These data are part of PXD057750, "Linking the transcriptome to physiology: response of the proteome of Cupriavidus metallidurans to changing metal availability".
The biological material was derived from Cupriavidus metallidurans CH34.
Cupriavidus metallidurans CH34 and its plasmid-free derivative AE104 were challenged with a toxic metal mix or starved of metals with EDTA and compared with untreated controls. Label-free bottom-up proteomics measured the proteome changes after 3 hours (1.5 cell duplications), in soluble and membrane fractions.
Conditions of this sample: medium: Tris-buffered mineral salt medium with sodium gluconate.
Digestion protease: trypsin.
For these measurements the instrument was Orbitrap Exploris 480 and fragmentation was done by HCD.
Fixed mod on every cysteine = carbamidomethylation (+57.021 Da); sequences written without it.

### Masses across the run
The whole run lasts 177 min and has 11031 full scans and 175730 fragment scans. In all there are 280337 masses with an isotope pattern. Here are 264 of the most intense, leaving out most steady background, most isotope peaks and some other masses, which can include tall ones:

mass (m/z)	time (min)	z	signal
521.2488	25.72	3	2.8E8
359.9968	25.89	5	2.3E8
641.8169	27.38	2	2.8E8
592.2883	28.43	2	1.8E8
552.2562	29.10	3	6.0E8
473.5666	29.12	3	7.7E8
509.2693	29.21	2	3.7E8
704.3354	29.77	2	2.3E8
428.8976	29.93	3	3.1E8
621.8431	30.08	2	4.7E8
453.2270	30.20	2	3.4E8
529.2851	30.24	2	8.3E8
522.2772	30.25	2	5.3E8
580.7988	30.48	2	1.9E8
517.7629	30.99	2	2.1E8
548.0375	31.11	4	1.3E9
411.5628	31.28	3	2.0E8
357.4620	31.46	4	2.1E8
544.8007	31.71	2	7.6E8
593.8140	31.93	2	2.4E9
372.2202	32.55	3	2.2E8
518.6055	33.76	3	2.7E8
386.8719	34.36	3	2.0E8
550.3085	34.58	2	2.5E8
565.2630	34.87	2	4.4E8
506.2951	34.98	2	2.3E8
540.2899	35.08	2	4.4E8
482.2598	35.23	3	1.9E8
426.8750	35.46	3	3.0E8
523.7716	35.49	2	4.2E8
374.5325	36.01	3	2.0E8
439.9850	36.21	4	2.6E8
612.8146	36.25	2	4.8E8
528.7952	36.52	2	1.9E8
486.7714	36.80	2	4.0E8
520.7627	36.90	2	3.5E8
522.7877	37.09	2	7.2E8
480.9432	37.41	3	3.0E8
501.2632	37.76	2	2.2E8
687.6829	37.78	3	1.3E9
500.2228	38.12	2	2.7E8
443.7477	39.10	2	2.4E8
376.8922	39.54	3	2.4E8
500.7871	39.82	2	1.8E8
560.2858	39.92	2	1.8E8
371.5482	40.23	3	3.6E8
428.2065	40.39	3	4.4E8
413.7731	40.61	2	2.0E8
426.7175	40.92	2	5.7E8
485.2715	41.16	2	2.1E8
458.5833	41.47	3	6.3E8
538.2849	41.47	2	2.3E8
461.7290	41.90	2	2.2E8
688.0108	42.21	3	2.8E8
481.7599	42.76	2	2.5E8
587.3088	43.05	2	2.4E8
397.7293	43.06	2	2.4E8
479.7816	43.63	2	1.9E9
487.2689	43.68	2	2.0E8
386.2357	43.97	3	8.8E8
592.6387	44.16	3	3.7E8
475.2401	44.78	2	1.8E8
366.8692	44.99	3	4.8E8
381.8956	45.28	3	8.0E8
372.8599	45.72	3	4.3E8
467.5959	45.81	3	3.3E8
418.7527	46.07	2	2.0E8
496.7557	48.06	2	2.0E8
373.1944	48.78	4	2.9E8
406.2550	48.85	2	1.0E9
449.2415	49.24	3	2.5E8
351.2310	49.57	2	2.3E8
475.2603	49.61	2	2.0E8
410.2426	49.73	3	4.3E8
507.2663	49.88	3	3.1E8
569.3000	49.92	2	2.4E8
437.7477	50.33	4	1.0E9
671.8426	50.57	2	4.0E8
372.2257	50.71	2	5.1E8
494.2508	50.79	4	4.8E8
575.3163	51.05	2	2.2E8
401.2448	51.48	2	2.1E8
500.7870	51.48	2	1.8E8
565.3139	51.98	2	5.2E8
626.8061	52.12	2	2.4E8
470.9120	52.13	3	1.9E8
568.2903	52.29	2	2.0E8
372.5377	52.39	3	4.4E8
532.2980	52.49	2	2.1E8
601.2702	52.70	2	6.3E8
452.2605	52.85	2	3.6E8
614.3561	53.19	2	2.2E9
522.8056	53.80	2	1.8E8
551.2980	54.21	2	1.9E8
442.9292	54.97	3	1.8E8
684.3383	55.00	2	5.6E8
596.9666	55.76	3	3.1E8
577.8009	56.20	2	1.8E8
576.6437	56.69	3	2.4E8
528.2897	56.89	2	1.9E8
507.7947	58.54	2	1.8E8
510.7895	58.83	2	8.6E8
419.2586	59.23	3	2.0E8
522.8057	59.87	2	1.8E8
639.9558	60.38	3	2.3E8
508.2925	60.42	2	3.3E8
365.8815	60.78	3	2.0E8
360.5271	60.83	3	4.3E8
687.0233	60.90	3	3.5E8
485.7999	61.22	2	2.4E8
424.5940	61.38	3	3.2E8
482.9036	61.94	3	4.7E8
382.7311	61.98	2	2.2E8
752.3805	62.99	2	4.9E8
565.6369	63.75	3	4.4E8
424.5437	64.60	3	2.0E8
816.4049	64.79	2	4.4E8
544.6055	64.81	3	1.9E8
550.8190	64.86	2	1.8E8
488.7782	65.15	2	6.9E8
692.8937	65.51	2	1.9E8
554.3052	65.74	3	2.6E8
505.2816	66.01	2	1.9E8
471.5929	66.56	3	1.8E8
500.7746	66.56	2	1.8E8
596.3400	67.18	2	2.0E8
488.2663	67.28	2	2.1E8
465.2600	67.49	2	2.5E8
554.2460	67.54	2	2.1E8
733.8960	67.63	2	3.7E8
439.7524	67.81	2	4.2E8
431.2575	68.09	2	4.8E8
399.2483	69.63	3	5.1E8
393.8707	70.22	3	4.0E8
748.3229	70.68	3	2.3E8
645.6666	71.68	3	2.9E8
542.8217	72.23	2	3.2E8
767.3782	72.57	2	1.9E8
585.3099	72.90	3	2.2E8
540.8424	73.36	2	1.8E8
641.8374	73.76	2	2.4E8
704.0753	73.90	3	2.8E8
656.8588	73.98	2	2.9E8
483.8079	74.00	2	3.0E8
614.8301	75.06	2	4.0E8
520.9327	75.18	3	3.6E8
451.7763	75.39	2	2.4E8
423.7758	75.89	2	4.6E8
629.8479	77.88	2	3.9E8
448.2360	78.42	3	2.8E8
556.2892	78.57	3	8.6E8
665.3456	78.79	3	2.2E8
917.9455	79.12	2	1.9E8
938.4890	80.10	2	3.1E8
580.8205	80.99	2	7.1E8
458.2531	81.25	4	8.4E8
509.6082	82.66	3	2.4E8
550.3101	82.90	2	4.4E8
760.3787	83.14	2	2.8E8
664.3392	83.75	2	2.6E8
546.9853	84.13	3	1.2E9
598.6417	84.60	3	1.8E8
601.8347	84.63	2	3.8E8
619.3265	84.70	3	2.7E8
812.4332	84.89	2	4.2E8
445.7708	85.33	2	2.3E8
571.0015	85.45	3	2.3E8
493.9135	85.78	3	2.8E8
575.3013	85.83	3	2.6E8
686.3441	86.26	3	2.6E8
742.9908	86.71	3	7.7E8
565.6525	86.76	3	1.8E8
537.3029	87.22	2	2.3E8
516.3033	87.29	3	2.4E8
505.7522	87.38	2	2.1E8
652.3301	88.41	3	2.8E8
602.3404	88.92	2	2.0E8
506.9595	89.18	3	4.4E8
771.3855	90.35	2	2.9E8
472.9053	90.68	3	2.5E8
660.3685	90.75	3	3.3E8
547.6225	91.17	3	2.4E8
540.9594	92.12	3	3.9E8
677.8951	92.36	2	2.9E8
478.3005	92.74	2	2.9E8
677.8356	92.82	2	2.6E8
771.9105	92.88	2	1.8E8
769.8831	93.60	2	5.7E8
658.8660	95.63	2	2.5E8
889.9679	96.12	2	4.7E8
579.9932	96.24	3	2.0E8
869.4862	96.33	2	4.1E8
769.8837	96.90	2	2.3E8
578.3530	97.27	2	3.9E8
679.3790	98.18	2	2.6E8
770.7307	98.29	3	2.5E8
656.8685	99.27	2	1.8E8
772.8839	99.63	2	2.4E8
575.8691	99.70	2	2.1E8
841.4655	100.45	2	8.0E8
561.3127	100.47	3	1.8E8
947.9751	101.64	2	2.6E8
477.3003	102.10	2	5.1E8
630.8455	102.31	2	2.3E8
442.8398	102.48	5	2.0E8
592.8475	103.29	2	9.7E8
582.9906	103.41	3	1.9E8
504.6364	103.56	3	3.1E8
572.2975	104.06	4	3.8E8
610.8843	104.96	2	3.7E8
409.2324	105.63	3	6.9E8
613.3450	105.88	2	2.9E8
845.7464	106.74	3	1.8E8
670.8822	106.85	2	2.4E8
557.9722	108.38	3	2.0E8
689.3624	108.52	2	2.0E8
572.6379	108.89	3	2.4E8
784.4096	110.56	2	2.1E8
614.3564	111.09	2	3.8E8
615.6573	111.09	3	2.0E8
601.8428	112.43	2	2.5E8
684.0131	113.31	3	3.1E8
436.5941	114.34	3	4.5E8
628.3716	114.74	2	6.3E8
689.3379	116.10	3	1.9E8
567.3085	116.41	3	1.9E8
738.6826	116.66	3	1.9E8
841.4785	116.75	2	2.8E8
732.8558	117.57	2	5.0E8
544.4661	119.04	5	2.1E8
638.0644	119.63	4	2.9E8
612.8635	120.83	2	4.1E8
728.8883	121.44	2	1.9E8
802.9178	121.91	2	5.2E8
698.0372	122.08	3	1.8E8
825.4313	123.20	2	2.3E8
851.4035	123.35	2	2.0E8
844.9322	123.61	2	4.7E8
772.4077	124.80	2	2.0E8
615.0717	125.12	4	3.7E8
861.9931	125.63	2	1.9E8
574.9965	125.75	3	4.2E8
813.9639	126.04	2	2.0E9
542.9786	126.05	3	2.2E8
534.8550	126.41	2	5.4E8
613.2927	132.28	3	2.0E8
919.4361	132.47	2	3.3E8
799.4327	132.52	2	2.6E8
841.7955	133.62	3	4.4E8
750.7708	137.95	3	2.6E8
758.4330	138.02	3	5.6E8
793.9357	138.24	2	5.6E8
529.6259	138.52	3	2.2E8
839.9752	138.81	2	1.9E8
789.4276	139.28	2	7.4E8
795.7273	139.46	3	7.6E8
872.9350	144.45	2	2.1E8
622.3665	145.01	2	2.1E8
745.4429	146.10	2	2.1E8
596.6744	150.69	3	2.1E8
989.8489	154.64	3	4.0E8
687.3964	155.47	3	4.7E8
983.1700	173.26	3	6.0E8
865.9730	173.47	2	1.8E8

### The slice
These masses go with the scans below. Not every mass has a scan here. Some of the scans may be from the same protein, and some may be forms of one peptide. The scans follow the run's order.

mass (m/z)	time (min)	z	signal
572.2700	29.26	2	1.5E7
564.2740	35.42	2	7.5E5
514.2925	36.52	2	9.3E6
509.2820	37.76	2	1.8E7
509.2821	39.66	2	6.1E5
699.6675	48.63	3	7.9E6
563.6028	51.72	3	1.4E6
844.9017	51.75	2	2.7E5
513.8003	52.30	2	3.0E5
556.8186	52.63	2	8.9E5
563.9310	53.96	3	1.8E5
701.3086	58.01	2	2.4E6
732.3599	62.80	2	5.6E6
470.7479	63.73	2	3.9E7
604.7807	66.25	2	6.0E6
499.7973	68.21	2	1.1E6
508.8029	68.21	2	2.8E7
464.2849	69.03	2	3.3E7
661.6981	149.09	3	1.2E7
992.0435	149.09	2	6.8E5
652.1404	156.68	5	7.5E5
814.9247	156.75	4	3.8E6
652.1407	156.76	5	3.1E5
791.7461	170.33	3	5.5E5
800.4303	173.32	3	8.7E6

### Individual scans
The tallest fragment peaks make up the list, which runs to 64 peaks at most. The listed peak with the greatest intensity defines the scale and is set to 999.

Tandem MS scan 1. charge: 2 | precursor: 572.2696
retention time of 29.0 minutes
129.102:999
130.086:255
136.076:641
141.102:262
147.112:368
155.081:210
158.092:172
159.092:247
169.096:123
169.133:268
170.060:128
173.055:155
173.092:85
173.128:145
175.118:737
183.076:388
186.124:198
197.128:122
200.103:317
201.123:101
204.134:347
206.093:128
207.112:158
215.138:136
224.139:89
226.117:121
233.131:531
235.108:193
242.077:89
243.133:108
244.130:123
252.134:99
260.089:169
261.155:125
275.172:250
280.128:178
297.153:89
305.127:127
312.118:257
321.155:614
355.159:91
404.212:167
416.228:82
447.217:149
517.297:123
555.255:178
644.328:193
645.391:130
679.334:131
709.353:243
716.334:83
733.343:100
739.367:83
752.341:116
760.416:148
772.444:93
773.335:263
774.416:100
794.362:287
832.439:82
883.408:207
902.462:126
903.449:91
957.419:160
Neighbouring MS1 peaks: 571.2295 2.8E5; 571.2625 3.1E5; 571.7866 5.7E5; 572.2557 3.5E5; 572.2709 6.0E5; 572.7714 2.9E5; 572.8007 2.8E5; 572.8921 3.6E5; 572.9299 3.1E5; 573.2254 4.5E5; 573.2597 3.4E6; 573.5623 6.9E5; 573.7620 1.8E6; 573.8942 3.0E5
Possible sequences:
1. M[Oxidation]ISSYVGENK (99%)
From: Acetyl-CoA:acetoacetyl-CoA transferase, alpha subunit (atoD, Q1LP87)
Ion assignments:
129.102: y1-H2O
130.086: y1-NH3
136.076: Y immonium
147.112: y1
197.128: b2-CH4SO
233.131: a2
244.130: y2-NH3
261.155: y2
447.217: y4
709.353: y6
883.408: y8

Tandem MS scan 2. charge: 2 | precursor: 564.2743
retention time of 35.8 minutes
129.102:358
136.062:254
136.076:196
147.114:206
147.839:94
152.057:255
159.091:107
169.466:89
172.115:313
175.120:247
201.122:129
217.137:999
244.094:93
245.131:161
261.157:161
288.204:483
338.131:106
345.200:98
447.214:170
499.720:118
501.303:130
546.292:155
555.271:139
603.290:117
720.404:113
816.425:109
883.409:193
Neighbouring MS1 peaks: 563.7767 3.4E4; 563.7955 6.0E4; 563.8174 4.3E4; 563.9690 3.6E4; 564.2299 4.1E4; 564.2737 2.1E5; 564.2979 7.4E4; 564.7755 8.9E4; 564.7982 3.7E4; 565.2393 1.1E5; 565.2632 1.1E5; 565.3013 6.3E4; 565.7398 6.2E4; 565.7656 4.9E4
Relative to scan 1, this peptide measures about 15.99 Da lighter. The peaks in common include scan 1's y1, y2, y4 and y8.
Possible sequences:
1. MISSYVGENK (99%)
From: Acetyl-CoA:acetoacetyl-CoA transferase, alpha subunit (atoD, Q1LP87)
Ion assignments:
129.102: y1-H2O
136.076: Y immonium
147.114: y1
201.122: internal-IS
217.137: a2
244.094: internal-EN
245.131: b2
261.157: y2
447.214: y4
546.292: y5
555.271: precursor-H2O 2+
883.409: y8

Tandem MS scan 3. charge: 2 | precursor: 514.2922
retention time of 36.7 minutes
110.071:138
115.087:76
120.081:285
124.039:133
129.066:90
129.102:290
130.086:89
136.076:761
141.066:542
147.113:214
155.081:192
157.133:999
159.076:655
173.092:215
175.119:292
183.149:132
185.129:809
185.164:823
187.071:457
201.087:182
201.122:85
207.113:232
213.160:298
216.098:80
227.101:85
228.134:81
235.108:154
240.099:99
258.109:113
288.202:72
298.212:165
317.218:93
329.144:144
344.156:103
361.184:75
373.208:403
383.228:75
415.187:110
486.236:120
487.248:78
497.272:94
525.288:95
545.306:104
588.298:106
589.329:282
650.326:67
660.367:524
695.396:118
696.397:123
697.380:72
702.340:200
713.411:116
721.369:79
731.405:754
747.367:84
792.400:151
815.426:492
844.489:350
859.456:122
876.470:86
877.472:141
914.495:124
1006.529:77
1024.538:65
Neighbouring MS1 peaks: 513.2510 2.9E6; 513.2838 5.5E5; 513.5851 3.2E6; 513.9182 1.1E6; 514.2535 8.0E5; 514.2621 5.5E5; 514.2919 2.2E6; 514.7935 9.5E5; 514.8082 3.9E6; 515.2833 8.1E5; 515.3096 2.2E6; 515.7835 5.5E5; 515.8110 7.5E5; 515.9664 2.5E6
Possible sequences:
1. IVLNTNPEK (99%)
From: Acetyl-CoA:acetoacetyl-CoA transferase, alpha subunit (atoD, Q1LP87)
Ion assignments:
129.102: y1-H2O
130.086: y1-NH3
147.113: y1
185.164: a2
213.160: b2
373.208: y3
487.248: y4
588.298: y5
702.340: y6
815.426: y7
914.495: y8
Likely interfering peptide: AIIAAGSQAVK (2+, m/z 514.81): b2 185.129, b3 298.212, y3 317.218, y6 589.329, y7 660.367, y8 731.405, y9 844.489

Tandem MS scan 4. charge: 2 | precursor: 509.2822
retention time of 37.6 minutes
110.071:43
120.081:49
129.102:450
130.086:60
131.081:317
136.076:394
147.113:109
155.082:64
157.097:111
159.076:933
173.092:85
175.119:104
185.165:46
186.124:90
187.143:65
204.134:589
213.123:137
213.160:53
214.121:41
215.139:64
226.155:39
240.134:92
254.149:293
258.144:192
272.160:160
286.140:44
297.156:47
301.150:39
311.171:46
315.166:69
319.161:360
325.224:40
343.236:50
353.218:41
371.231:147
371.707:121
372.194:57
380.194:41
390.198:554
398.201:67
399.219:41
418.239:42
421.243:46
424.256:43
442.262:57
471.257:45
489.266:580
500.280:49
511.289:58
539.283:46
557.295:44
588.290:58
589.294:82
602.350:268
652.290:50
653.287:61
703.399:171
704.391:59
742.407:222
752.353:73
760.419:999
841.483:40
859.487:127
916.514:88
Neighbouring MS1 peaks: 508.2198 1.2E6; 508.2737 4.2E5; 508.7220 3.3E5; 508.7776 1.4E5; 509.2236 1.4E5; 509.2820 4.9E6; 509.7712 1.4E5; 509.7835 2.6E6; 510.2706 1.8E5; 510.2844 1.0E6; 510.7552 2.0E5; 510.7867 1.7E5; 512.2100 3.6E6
Possible sequences:
1. TGVGTIVADGK (99%)
From: Acetyl-CoA:acetoacetyl-CoA transferase, alpha subunit (atoD, Q1LP87)
Ion assignments:
129.102: y1-H2O
130.086: y1-NH3
131.081: a2
147.113: y1
157.097: internal-GV
159.076: b2
185.165: internal-IV-CO
186.124: y2-H2O
187.143: internal-TI-CO
204.134: y2
213.160: internal-IV
214.121: internal-GVG
215.139: internal-TI
240.134: b3-H2O
254.149: internal-GTI-H2O
258.144: b3
272.160: internal-GTI
286.140: internal-VAD
297.156: b4-H2O
301.150: y3-H2O
315.166: b4
319.161: y3
371.231: internal-VGTI
371.707: y8-H2O 2+
390.198: y4
398.201: b5-H2O
421.243: y9-H2O 2+
471.257: y5-H2O
489.266: y5
500.280: precursor-H2O 2+
511.289: b6-H2O
602.350: y6
703.399: y7
742.407: y8-H2O
760.419: y8
841.483: y9-H2O
859.487: y9
916.514: y10

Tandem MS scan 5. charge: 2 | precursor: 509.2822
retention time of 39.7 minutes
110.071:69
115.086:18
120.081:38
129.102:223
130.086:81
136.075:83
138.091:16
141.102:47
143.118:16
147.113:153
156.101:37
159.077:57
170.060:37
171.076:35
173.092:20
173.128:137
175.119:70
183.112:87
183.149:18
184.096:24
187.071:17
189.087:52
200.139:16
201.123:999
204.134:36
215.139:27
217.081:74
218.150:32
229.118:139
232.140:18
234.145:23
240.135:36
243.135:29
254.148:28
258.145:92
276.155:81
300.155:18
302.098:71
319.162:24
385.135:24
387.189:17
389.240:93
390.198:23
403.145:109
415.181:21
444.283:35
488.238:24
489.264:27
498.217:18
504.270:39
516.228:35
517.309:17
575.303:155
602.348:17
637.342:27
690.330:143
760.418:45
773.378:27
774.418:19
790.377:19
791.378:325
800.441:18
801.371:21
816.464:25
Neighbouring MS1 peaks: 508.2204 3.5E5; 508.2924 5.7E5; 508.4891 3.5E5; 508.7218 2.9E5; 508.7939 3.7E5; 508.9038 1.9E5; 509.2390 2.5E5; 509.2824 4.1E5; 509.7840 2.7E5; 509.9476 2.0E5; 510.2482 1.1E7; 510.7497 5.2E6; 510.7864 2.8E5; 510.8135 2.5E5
The same precursor as scan 4, but 2 min later. Recurring here: that scan's b3, y1, y2, y3, y4, y5, y6 and y8.
Possible sequences:
1. TGVGTIVADGK (90%)
From: Acetyl-CoA:acetoacetyl-CoA transferase, alpha subunit (atoD, Q1LP87)
Ion assignments:
129.102: y1-H2O
130.086: y1-NH3
147.113: y1
159.077: b2
204.134: y2
240.135: b3-H2O
258.145: b3
319.162: y3
390.198: y4
489.264: y5
602.348: y6
760.418: y8
Likely interfering peptide: DLTDADLEK (2+, m/z 510.25): b2 229.118, y2 276.155, y3 389.240, b5 516.228, y5 575.303, y6 690.330, y7 791.378

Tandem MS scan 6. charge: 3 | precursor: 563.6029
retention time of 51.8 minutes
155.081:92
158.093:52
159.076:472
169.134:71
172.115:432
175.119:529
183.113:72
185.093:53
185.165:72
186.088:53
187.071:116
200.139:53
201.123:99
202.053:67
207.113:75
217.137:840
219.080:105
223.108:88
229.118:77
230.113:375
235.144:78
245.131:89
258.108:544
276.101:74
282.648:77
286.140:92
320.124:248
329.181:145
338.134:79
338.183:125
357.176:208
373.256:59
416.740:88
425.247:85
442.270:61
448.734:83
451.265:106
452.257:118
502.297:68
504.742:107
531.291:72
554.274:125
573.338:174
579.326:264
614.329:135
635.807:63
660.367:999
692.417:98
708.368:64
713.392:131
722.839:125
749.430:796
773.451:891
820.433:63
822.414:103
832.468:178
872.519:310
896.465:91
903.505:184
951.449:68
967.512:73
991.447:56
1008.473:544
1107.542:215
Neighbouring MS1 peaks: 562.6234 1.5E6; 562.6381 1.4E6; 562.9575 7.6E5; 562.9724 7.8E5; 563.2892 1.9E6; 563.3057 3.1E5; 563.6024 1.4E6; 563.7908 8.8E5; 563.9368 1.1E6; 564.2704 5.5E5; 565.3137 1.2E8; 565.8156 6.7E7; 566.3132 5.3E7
Against scan 2, this peptide measures about 561.25 Da heavier. Recurring here: that scan's b2. Shifted by that mass: that scan's y1 to 708.368 (y5 here), y2 to 822.414 (y6 here), y4 to 1008.473 (y8 here), y5 to 1107.542 (y9 here).
Possible sequences:
1. MISSYVGENKEFER (98%)
From: Acetyl-CoA:acetoacetyl-CoA transferase, alpha subunit (atoD, Q1LP87)
Ion assignments:
158.093: y1-NH3
175.119: y1
217.137: a2
245.131: b2
286.140: internal-VGE
320.124: internal-SSY-H2O
338.134: internal-SSY
504.742: y8 2+
554.274: y9 2+
635.807: y10 2+
708.368: y5
722.839: y12 2+
822.414: y6
951.449: y7
991.447: y8-NH3
1008.473: y8
1107.542: y9

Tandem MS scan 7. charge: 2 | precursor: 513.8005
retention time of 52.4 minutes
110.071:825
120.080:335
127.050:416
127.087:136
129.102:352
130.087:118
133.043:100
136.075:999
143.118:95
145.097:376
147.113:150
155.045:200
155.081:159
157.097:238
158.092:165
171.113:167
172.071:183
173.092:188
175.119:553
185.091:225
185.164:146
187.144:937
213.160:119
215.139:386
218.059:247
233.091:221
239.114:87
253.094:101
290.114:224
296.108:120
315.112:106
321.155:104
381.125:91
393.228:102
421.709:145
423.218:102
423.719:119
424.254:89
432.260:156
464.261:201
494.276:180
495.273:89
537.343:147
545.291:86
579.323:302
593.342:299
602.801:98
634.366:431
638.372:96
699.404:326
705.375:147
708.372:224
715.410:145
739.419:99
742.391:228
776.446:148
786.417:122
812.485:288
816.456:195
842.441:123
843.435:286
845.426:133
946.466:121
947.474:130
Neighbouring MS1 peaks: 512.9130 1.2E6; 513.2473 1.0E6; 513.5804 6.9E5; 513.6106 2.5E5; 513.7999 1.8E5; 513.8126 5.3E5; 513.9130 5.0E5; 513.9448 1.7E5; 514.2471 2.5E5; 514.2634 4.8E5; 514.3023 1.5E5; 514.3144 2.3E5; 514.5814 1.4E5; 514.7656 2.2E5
Possible sequences:
1. LTPAGDALLR (40%)
From: Transcriptional regulator (Rmet_3901, Q1LGF7), if the peptide is right
Ion assignments:
158.092: y1-NH3
175.119: y1
187.144: a2
215.139: b2
715.410: y7

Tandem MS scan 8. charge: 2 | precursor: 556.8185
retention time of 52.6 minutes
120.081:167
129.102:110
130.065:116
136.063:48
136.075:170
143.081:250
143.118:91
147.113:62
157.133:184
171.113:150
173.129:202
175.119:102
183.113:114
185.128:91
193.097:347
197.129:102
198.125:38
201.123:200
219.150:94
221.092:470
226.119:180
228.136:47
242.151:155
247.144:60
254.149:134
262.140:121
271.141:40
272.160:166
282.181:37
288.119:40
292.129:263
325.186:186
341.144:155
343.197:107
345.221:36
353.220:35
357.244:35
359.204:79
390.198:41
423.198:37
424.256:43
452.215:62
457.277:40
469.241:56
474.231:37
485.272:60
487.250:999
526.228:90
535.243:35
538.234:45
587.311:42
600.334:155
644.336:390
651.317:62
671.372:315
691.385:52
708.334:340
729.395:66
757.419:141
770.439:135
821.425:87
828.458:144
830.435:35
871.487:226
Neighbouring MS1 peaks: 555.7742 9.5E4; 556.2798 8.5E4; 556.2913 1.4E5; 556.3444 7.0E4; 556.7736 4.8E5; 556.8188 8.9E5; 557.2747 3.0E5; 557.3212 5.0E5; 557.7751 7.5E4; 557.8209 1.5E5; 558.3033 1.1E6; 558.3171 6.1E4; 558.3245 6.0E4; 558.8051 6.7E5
Possible sequences:
1. AAVTVALPQDK (99%)
From: Bifunctional protein: pyrimidine operon regulatory protein/uracil phosphoribosyltransferase (UPRTase) (pyrR, Q1LJR2)
Ion assignments:
129.102: y1-H2O
143.081: b2
147.113: y1
242.151: b3
254.149: internal-AVT-H2O
262.140: y2
272.160: internal-AVT
282.181: internal-ALP
325.186: b4-H2O
341.144: internal-PQD
343.197: b4
390.198: y3
424.256: b5-H2O
469.241: y4-H2O
487.250: y4
600.334: y5
671.372: y6
770.439: y7
871.487: y8

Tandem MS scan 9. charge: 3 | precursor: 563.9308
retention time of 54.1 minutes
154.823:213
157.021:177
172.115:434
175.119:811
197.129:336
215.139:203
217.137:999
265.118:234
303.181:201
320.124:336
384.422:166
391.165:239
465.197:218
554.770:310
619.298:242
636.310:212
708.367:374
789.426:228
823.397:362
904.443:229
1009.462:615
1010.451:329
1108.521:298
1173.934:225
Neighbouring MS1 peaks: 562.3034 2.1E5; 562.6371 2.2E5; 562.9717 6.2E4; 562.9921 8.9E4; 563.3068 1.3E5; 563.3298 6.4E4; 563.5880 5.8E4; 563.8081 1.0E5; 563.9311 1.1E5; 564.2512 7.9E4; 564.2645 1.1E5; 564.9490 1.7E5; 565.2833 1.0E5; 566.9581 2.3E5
Relative to scan 6, this peptide measures about 0.98 Da heavier. The peaks in common include scan 6's y1 and y5. Shifted by that mass, divided by the ion's charge: that scan's y6 to 823.397, y8 to 1009.462, y9 to 1108.521, y9 2+ to 554.770, y10 2+ to 636.310.
Possible sequences:
1. MISSYVGEN[Deamidated]KEFER (90%)
From: Acetyl-CoA:acetoacetyl-CoA transferase, alpha subunit (atoD, Q1LP87)
Ion assignments:
175.119: y1
217.137: a2
554.770: y9 2+
636.310: y10 2+
708.367: y5
823.397: y6
1009.462: y8
1108.521: y9

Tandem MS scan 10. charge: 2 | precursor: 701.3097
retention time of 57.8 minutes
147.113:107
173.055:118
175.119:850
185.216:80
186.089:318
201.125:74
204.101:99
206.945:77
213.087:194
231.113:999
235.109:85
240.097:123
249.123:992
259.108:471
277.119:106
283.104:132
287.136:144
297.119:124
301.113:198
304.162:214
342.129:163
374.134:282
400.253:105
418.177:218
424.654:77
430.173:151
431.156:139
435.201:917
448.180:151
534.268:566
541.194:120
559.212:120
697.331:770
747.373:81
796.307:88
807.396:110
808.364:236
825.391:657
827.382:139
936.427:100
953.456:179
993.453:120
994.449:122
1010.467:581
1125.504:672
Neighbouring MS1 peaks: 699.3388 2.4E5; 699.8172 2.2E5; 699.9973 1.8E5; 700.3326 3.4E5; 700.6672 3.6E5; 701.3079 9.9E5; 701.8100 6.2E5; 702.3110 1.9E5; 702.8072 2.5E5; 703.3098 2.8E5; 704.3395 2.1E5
Possible sequences:
1. EFDGQQYVMER (99%)
From: Acetyl-CoA:acetoacetyl-CoA transferase, alpha subunit (atoD, Q1LP87)
Ion assignments:
173.055: internal-DG
175.119: y1
186.089: internal-GQ
249.123: a2
259.108: b2-H2O
277.119: b2
287.136: y2-NH3
301.113: internal-DGQ
304.162: y2
374.134: b3-H2O
418.177: y3-NH3
431.156: b4-H2O
435.201: y3
448.180: internal-FDGQ
534.268: y4
559.212: b5-H2O
697.331: y5
808.364: y6-NH3
825.391: y6
936.427: y7-NH3
953.456: y7
993.453: y8-NH3
994.449: y8-NH3 iso1
1010.467: y8
1125.504: y9

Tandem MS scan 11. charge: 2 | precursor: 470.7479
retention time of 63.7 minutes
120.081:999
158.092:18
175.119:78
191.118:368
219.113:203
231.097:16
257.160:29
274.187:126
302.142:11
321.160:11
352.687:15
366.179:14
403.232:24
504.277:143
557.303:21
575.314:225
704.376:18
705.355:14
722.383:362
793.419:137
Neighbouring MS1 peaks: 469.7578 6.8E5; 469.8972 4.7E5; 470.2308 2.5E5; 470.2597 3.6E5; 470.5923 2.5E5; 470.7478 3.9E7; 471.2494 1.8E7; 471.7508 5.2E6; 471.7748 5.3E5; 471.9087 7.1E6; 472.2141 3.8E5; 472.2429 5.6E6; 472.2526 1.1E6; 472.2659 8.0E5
Possible sequences:
1. FAFATEVR (99%)
From: Bifunctional protein: pyrimidine operon regulatory protein/uracil phosphoribosyltransferase (UPRTase) (pyrR, Q1LJR2)
Ion assignments:
120.081: F immonium
158.092: y1-NH3
175.119: y1
191.118: a2
219.113: b2
231.097: internal-TE
257.160: y2-NH3
274.187: y2
352.687: y6-H2O 2+
366.179: b3
403.232: y3
504.277: y4
557.303: y5-H2O
575.314: y5
704.376: y6-H2O
705.355: y6-NH3
722.383: y6
793.419: y7

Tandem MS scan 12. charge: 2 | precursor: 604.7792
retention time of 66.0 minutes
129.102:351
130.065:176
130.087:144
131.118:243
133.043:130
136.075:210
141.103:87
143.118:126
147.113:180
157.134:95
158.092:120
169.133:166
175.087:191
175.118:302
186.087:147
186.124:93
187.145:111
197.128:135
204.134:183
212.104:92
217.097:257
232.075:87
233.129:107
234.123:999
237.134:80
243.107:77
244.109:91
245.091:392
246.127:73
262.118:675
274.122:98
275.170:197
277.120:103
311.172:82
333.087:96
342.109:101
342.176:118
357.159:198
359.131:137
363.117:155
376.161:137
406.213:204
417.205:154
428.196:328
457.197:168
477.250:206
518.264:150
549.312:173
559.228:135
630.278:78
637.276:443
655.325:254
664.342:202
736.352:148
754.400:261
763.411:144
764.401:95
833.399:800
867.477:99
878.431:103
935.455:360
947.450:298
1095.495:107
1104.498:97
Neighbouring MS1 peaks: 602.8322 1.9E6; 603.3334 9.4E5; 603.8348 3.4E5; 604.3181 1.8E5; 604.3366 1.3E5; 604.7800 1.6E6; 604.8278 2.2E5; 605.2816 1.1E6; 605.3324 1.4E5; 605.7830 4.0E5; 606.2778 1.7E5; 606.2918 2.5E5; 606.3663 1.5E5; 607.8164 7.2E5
Possible sequences:
1. NFNPVCAMAGK (99%)
From: Acetyl-CoA:acetoacetyl-CoA transferase, alpha subunit (atoD, Q1LP87)
Ion assignments:
129.102: y1-H2O
130.087: y1-NH3
133.043: C(cam) immonium
147.113: y1
169.133: internal-PV-CO
186.124: y2-H2O
197.128: internal-PV
204.134: y2
212.104: internal-NP
232.075: internal-CA
234.123: a2
244.109: b2-H2O
245.091: b2-NH3
262.118: b2
274.122: internal-AMA
275.170: y3
311.172: internal-NPV
357.159: internal-PVC
359.131: b3-NH3
363.117: internal-CAM
376.161: b3
406.213: y4
417.205: y8 2+
428.196: internal-PVCA
477.250: y5
630.278: internal-PVCAMA
637.276: y6
736.352: y7
833.399: y8
947.450: y9

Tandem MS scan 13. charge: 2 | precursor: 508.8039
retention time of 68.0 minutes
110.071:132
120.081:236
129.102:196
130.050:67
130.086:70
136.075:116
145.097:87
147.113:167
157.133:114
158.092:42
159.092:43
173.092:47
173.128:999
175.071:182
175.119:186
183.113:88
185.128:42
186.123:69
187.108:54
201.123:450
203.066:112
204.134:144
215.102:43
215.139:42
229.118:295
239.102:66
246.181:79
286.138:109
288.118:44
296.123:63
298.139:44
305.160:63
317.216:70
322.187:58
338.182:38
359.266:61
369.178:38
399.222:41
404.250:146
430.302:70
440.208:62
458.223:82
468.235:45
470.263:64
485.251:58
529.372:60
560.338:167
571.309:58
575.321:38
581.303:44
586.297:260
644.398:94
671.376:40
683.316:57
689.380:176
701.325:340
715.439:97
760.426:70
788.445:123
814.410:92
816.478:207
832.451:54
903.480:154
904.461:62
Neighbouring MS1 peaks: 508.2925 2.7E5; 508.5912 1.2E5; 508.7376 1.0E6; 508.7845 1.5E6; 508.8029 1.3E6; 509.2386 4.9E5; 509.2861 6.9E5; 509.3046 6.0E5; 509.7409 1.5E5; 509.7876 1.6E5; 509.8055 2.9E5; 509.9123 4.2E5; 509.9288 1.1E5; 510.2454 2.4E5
Possible sequences:
1. SLTADVALVK (99%)
From: Acetyl-CoA:acetoacetyl-CoA transferase, alpha subunit (atoD, Q1LP87)
Ion assignments:
129.102: y1-H2O
130.086: y1-NH3
147.113: y1
173.128: a2
183.113: b2-H2O
201.123: b2
246.181: y2
286.138: internal-ADV
288.118: internal-TAD
359.266: y3
399.222: internal-DVAL
430.302: y4
529.372: y5
644.398: y6
715.439: y7
816.478: y8
Likely interfering peptide: DSLDTYFR (2+, m/z 508.74): y1 175.119, b2 203.066, y2 322.187, y3 485.251, y4 586.297, y5 701.325, y6 814.410

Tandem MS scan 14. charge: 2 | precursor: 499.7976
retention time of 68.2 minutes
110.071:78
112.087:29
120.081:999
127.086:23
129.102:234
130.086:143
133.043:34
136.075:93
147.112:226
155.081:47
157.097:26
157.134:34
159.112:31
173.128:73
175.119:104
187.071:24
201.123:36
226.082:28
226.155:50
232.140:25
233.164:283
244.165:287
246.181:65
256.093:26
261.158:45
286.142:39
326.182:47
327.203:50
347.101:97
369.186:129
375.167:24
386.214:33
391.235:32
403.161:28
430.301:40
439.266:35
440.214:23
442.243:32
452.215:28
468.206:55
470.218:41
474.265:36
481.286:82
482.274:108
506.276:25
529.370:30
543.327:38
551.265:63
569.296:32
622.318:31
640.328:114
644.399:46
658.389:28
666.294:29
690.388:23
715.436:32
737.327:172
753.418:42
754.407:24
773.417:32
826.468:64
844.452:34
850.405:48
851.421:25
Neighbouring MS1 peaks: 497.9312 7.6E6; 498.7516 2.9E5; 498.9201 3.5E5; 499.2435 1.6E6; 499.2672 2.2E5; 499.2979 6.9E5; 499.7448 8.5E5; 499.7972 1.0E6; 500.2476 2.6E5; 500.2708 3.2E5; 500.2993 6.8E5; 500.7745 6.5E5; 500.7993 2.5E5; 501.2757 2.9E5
Against scan 13, this peptide measures about 18.01 Da lighter. The peaks in common include scan 13's b2, y1, y2, y4, y5, y6 and y7.
Possible sequences:
1. SLT[Dehydrated]ADVALVK (85%)
From: Acetyl-CoA:acetoacetyl-CoA transferase, alpha subunit (atoD, Q1LP87)
Ion assignments:
129.102: y1-H2O
130.086: y1-NH3
147.112: y1
173.128: a2
201.123: b2
246.181: y2
430.301: y4
452.215: b5-H2O
470.218: b5
529.370: y5
569.296: b6
622.318: b7-H2O
640.328: b7
644.399: y6
715.436: y7
753.418: b8

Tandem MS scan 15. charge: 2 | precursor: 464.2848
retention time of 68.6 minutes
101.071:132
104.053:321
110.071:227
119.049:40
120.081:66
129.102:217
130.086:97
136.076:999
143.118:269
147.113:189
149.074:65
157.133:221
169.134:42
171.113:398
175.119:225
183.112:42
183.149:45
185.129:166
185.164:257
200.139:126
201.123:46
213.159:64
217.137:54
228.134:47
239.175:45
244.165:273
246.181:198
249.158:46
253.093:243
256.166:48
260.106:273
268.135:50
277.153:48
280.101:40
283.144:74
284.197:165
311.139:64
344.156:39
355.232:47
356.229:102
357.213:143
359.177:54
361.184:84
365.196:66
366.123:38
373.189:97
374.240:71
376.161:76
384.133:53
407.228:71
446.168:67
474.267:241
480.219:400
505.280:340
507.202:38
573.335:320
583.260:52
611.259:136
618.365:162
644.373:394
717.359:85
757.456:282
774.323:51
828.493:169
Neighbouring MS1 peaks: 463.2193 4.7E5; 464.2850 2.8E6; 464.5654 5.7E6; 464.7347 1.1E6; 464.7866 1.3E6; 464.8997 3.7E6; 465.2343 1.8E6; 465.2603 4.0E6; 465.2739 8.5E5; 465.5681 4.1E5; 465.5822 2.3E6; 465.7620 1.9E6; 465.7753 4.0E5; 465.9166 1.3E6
Possible sequences:
1. VALAVLADR (99%)
From: Bifunctional protein: pyrimidine operon regulatory protein/uracil phosphoribosyltransferase (UPRTase) (pyrR, Q1LJR2)
Ion assignments:
143.118: a2
171.113: b2
175.119: y1
256.166: internal-ALA
284.197: b3
344.156: y3-NH3
355.232: b4
361.184: y3
474.267: y4
573.335: y5
644.373: y6
757.456: y7
828.493: y8
Likely interfering peptide: NIHDMYLMQVK (3+, m/z 464.57): y1 147.113, b2 228.134, y2 246.181, y3 374.240, b4 480.219, y4 505.280, b5 611.259, y5 618.365, b6 774.323

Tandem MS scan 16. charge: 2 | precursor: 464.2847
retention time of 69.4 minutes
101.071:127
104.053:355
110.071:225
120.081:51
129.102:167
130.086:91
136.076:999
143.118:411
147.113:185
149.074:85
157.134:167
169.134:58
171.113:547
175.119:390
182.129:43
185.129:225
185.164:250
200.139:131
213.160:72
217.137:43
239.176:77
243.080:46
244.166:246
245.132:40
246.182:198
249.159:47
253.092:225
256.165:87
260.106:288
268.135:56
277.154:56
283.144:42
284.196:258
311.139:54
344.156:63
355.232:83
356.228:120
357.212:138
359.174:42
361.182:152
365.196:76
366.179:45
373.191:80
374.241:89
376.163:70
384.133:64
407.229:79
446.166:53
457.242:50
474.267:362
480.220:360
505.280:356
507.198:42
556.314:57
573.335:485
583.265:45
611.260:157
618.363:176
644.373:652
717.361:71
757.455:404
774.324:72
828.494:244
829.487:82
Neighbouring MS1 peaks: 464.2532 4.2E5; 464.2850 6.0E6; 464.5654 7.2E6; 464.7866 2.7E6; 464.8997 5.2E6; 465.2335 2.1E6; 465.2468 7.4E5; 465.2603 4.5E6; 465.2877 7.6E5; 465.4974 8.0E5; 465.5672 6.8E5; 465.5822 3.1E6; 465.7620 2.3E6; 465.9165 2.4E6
The same precursor as scan 15. The peaks in common include that scan's b4, y1, y3, y4, y5, y6, y7 and y8.
Possible sequences:
1. VALAVLADR (99%)
From: Bifunctional protein: pyrimidine operon regulatory protein/uracil phosphoribosyltransferase (UPRTase) (pyrR, Q1LJR2)
Ion assignments:
143.118: a2
171.113: b2
175.119: y1
256.165: internal-ALA
284.196: b3
344.156: y3-NH3
355.232: b4
361.182: y3
457.242: y4-NH3
474.267: y4
556.314: y5-NH3
573.335: y5
644.373: y6
757.455: y7
828.494: y8
Likely interfering peptide: NIHDMYLMQVK (3+, m/z 464.57): y1 147.113, y2 246.182, b3 365.196, y3 374.241, b4 480.220, y4 505.280, b5 611.260, y5 618.363, b6 774.324

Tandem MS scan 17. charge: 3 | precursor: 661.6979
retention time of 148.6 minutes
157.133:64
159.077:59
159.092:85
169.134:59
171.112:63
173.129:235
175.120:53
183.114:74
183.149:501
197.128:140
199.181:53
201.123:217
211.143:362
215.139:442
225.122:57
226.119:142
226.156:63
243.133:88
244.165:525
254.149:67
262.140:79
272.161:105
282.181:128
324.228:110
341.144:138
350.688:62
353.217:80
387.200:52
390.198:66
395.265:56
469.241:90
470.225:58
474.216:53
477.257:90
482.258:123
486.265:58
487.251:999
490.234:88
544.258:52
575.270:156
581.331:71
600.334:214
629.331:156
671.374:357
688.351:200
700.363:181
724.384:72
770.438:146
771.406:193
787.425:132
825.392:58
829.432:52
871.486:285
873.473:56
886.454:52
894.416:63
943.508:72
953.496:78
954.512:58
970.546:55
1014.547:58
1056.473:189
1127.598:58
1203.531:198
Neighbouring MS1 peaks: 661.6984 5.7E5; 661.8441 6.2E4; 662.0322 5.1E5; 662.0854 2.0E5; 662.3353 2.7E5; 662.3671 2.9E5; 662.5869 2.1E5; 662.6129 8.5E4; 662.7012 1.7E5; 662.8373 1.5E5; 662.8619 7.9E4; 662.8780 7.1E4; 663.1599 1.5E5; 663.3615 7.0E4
Relative to scan 8, this peptide measures about 870.45 Da heavier. Shared peaks include scan 8's y2, y3, y4, y5, y6, y7 and y8.
Possible sequences:
1. ELPIAAEFAAVTVALPQDK (99%)
From: Bifunctional protein: pyrimidine operon regulatory protein/uracil phosphoribosyltransferase (UPRTase) (pyrR, Q1LJR2)
Ion assignments:
215.139: a2
225.122: b2-H2O
243.133: b2
254.149: internal-AVT-H2O
262.140: y2
272.161: internal-AVT
282.181: internal-PIA
324.228: internal-LPI
341.144: internal-PQD
353.217: internal-PIAA
390.198: y3
395.265: internal-LPIA
469.241: y4-H2O
470.225: y4-NH3
482.258: internal-PIAAE
487.251: y4
600.334: y5
629.331: internal-PIAAEF
671.374: y6
724.384: b7
770.438: y7
871.486: y8
970.546: y9

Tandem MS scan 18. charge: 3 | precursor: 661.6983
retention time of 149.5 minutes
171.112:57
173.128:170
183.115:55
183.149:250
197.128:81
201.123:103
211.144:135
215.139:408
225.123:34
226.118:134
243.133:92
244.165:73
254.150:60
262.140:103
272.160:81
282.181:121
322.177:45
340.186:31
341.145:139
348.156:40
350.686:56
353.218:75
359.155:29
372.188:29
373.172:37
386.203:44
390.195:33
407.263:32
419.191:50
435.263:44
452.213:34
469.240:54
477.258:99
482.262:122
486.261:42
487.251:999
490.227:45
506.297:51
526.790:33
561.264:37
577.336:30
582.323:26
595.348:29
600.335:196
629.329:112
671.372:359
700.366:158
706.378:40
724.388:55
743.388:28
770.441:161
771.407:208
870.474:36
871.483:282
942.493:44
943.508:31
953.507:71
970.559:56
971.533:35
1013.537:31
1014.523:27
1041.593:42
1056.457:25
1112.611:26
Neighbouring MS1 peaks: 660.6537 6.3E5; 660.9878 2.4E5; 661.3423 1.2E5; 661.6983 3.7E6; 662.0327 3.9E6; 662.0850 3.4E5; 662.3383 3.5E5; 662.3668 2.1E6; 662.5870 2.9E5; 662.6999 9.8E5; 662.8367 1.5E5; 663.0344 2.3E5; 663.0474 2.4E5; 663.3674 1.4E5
The same precursor as scan 17. Shared peaks include that scan's y2, y3, y4, y5, y6, y7, y8 and y9.
Possible sequences:
1. ELPIAAEFAAVTVALPQDK (99%)
From: Bifunctional protein: pyrimidine operon regulatory protein/uracil phosphoribosyltransferase (UPRTase) (pyrR, Q1LJR2)
Ion assignments:
171.112: internal-AV
173.128: internal-VT-CO
183.115: internal-VT-H2O
183.149: internal-LP-CO
201.123: internal-VT
211.144: internal-LP
215.139: a2
225.123: b2-H2O
226.118: internal-PQ
243.133: b2
254.150: internal-AVT-H2O
262.140: y2
272.160: internal-AVT
282.181: internal-PIA
322.177: b3-H2O
340.186: b3
341.145: internal-PQD
348.156: internal-AEF
353.218: internal-PIAA
372.188: y3-H2O
373.172: y3-NH3
390.195: y3
419.191: internal-AAEF
435.263: b4-H2O
469.240: y4-H2O
482.262: internal-PIAAE
487.251: y4
506.297: b5-H2O
577.336: b6-H2O
582.323: y5-H2O
595.348: b6
600.335: y5
629.329: internal-PIAAEF
671.372: y6
706.378: b7-H2O
724.388: b7
770.441: y7
871.483: y8
942.493: b9
970.559: y9
1013.537: b10
1041.593: y10

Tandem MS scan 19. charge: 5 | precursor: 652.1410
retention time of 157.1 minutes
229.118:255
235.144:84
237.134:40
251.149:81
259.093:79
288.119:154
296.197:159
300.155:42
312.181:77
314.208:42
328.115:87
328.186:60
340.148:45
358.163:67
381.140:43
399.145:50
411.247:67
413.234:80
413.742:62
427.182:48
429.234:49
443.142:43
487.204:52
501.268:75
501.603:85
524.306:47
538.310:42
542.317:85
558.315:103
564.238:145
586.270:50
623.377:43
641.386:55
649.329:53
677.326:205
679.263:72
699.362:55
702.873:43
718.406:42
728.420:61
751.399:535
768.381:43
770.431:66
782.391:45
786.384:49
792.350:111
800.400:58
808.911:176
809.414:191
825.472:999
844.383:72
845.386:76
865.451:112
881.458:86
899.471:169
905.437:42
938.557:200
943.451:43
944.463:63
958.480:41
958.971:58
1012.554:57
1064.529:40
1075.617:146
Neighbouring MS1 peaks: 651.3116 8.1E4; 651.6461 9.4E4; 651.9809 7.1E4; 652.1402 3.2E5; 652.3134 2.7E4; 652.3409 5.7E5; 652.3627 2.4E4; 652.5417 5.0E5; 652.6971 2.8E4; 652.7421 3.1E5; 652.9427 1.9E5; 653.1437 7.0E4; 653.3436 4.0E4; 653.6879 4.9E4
Possible sequences:
1. ITVVEVEEIVETGEIDPDDVHLPGIFVHR (99%)
From: Acetyl-CoA:acetoacetyl-CoA transferase, alpha subunit (atoD, Q1LP87)
Ion assignments:
229.118: internal-VE
237.134: internal-VH
251.149: internal-HL
259.093: internal-EE
288.119: internal-ETG
296.197: b3-H2O
300.155: internal-GEI
312.181: y2
314.208: b3
328.115: internal-DPD
328.186: internal-VVE
340.148: internal-EVE-H2O
358.163: internal-EVE
411.247: y3
427.182: internal-PDDV
429.234: internal-TVVE
443.142: internal-DPDD
487.204: internal-EVEE
501.268: y13 3+
501.603: y13 3+ iso1
524.306: b5-H2O
538.310: y9 2+
542.317: b5
558.315: y4
564.238: internal-PDDVH
623.377: b6-H2O
641.386: b6
677.326: internal-PDDVHL
702.873: y12 2+
728.420: y6
751.399: y13 2+
770.431: b7
800.400: y14-NH3 2+
808.911: y14 2+
809.414: y14 2+ iso1
825.472: y7
865.451: y15 2+
881.458: b8-H2O
899.471: b8
938.557: y8
958.480: y17 2+
1012.554: b9
1064.529: y19-H2O 2+
1075.617: y9

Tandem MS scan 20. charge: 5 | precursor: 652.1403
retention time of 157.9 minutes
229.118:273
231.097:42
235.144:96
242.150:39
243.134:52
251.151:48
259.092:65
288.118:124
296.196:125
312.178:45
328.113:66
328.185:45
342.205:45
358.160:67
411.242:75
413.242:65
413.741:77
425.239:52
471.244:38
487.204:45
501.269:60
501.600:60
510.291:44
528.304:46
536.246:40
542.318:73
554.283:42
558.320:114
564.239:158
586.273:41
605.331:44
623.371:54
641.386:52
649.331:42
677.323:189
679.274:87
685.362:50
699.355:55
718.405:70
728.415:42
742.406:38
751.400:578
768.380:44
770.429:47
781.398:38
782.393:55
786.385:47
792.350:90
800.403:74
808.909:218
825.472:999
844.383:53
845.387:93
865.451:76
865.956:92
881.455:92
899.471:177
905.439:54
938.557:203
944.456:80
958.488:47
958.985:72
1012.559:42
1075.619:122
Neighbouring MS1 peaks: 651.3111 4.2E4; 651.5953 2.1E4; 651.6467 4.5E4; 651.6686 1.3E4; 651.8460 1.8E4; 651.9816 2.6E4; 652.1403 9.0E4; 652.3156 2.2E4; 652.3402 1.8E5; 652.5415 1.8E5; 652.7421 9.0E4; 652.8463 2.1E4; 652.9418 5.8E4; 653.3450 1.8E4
Same precursor as scan 19. The peaks in common include scan 19's y7, y8, y9, y13 2+, y13 3+, y14 2+, y15 2+ and y17 2+.
Possible sequences:
1. ITVVEVEEIVETGEIDPDDVHLPGIFVHR (99%)
From: Acetyl-CoA:acetoacetyl-CoA transferase, alpha subunit (atoD, Q1LP87)
Ion assignments:
229.118: internal-VE
231.097: internal-ET
243.134: internal-EI
251.151: internal-HL
259.092: internal-EE
288.118: internal-ETG
296.196: b3-H2O
312.178: y2
328.113: internal-DPD
328.185: internal-VVE
358.160: internal-EVE
411.242: y3
413.242: y7 2+
471.244: internal-VEEI
487.204: internal-EVEE
501.269: y13 3+
501.600: y13 3+ iso1
542.318: b5
558.320: y4
564.239: internal-PDDVH
623.371: b6-H2O
641.386: b6
677.323: internal-PDDVHL
728.415: y6
751.400: y13 2+
770.429: b7
800.403: y14-NH3 2+
808.909: y14 2+
825.472: y7
865.451: y15 2+
865.956: y15 2+ iso1
881.455: b8-H2O
899.471: b8
938.557: y8
958.488: y17 2+
958.985: y17 2+ iso1
1012.559: b9
1075.619: y9

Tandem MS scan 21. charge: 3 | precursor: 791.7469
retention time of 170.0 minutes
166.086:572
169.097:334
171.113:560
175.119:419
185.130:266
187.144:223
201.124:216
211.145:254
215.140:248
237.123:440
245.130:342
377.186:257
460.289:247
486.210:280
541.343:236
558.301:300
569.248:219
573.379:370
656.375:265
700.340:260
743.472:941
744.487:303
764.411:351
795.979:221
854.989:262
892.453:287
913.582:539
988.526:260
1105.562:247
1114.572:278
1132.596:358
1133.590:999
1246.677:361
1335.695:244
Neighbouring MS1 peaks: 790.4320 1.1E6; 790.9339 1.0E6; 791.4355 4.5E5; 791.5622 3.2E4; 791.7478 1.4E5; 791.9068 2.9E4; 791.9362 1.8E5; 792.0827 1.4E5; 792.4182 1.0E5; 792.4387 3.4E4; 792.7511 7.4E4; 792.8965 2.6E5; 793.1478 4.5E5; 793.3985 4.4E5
Possible sequences:
1. [Gln->pyro-Glu]-QLTCISNNAGVDGFGLGLLLATR (90%)
From: Acetyl-CoA:acetoacetyl-CoA transferase, alpha subunit (atoD, Q1LP87)
Ion assignments:
175.119: y1
460.289: y4
486.210: b4
573.379: y5
743.472: y7
913.582: y9

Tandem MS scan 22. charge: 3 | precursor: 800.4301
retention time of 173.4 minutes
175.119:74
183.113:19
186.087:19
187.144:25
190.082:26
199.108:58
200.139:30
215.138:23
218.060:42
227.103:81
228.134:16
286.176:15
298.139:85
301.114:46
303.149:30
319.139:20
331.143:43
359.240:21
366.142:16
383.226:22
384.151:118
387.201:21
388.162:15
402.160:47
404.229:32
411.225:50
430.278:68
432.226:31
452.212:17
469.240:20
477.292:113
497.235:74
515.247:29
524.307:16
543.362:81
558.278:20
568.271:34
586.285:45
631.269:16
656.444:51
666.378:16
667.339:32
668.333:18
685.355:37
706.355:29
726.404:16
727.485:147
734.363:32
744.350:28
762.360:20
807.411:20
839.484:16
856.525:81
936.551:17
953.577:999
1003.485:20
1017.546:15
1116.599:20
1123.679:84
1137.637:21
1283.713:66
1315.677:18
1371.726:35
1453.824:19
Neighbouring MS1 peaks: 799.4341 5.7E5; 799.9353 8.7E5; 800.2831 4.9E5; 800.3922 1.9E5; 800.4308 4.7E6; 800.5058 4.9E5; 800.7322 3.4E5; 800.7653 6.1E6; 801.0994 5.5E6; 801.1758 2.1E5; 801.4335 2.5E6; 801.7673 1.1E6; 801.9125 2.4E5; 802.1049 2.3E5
Possible sequences:
1. DGQTIAVGGFGLCGIPEALIAALR (99%)
From: Acetyl-CoA:acetoacetyl-CoA transferase, alpha subunit (atoD, Q1LP87)
Ion assignments:
175.119: y1
186.087: internal-GQ
187.144: internal-TI-CO
199.108: internal-PE-CO
215.138: internal-TI
218.060: internal-CG
227.103: internal-PE
228.134: internal-AVG
286.176: internal-TIA
298.139: internal-PEA
301.114: b3
319.139: internal-GGFG
331.143: internal-GLC
359.240: y3
384.151: b4-H2O
388.162: internal-GLCG
402.160: b4
411.225: internal-IPEA
430.278: y4
477.292: y9 2+
497.235: b5-H2O
515.247: b5
524.307: internal-PEALI
543.362: y5
568.271: b6-H2O
586.285: b6
656.444: y6
667.339: b7-H2O
668.333: b7-NH3
685.355: b7
727.485: y7
856.525: y8
936.551: y9-NH3
953.577: y9
1003.485: b11
1123.679: y11
1283.713: y12
1453.824: y14

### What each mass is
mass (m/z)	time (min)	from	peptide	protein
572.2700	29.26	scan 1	M[Oxidation]ISSYVGENK	atoD
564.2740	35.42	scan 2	MISSYVGENK	atoD
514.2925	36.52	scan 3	IVLNTNPEK	atoD
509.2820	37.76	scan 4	TGVGTIVADGK	atoD
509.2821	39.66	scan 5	TGVGTIVADGK	atoD
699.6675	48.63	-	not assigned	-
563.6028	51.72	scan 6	MISSYVGENKEFER	atoD
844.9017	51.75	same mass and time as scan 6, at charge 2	MISSYVGENKEFER	atoD
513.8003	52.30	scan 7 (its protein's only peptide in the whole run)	LTPAGDALLR (only a guess)	Transcriptional regulator (Q1LGF7), if the peptide is right (rests on one peptide)
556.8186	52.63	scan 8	AAVTVALPQDK	pyrR
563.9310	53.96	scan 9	MISSYVGEN[Deamidated]KEFER	atoD
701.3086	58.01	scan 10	EFDGQQYVMER	atoD
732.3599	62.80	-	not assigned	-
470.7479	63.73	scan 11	FAFATEVR	pyrR
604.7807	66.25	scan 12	NFNPVCAMAGK	atoD
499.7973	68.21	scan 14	SLT[Dehydrated]ADVALVK	atoD
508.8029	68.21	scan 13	SLTADVALVK	atoD
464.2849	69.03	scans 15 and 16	VALAVLADR	pyrR
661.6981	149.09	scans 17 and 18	ELPIAAEFAAVTVALPQDK	pyrR
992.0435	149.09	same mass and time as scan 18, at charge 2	ELPIAAEFAAVTVALPQDK	pyrR
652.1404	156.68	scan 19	ITVVEVEEIVETGEIDPDDVHLPGIFVHR	atoD
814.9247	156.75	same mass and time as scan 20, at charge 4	ITVVEVEEIVETGEIDPDDVHLPGIFVHR	atoD
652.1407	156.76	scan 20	ITVVEVEEIVETGEIDPDDVHLPGIFVHR	atoD
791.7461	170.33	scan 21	[Gln->pyro-Glu]-QLTCISNNAGVDGFGLGLLLATR	atoD
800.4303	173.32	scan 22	DGQTIAVGGFGLCGIPEALIAALR	atoD

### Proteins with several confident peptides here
- Scans 1, 2, 3, 4, 5, 6, 9, 10, 12, 13, 14, 19, 20, 21 and 22: 10 peptides of Acetyl-CoA:acetoacetyl-CoA transferase, alpha subunit (atoD, Q1LP87). These scans cover residues 18-41, 47-69, 74-87, 122-132, 136-156 and 174-222 of its 232 residues.
- Scans 8, 11, 15, 16, 17 and 18: 4 peptides of Bifunctional protein: pyrimidine operon regulatory protein/uracil phosphoribosyltransferase (UPRTase) (pyrR, Q1LJR2). These scans cover residues 121-129, 133-151 and 166-173 of its 174 residues.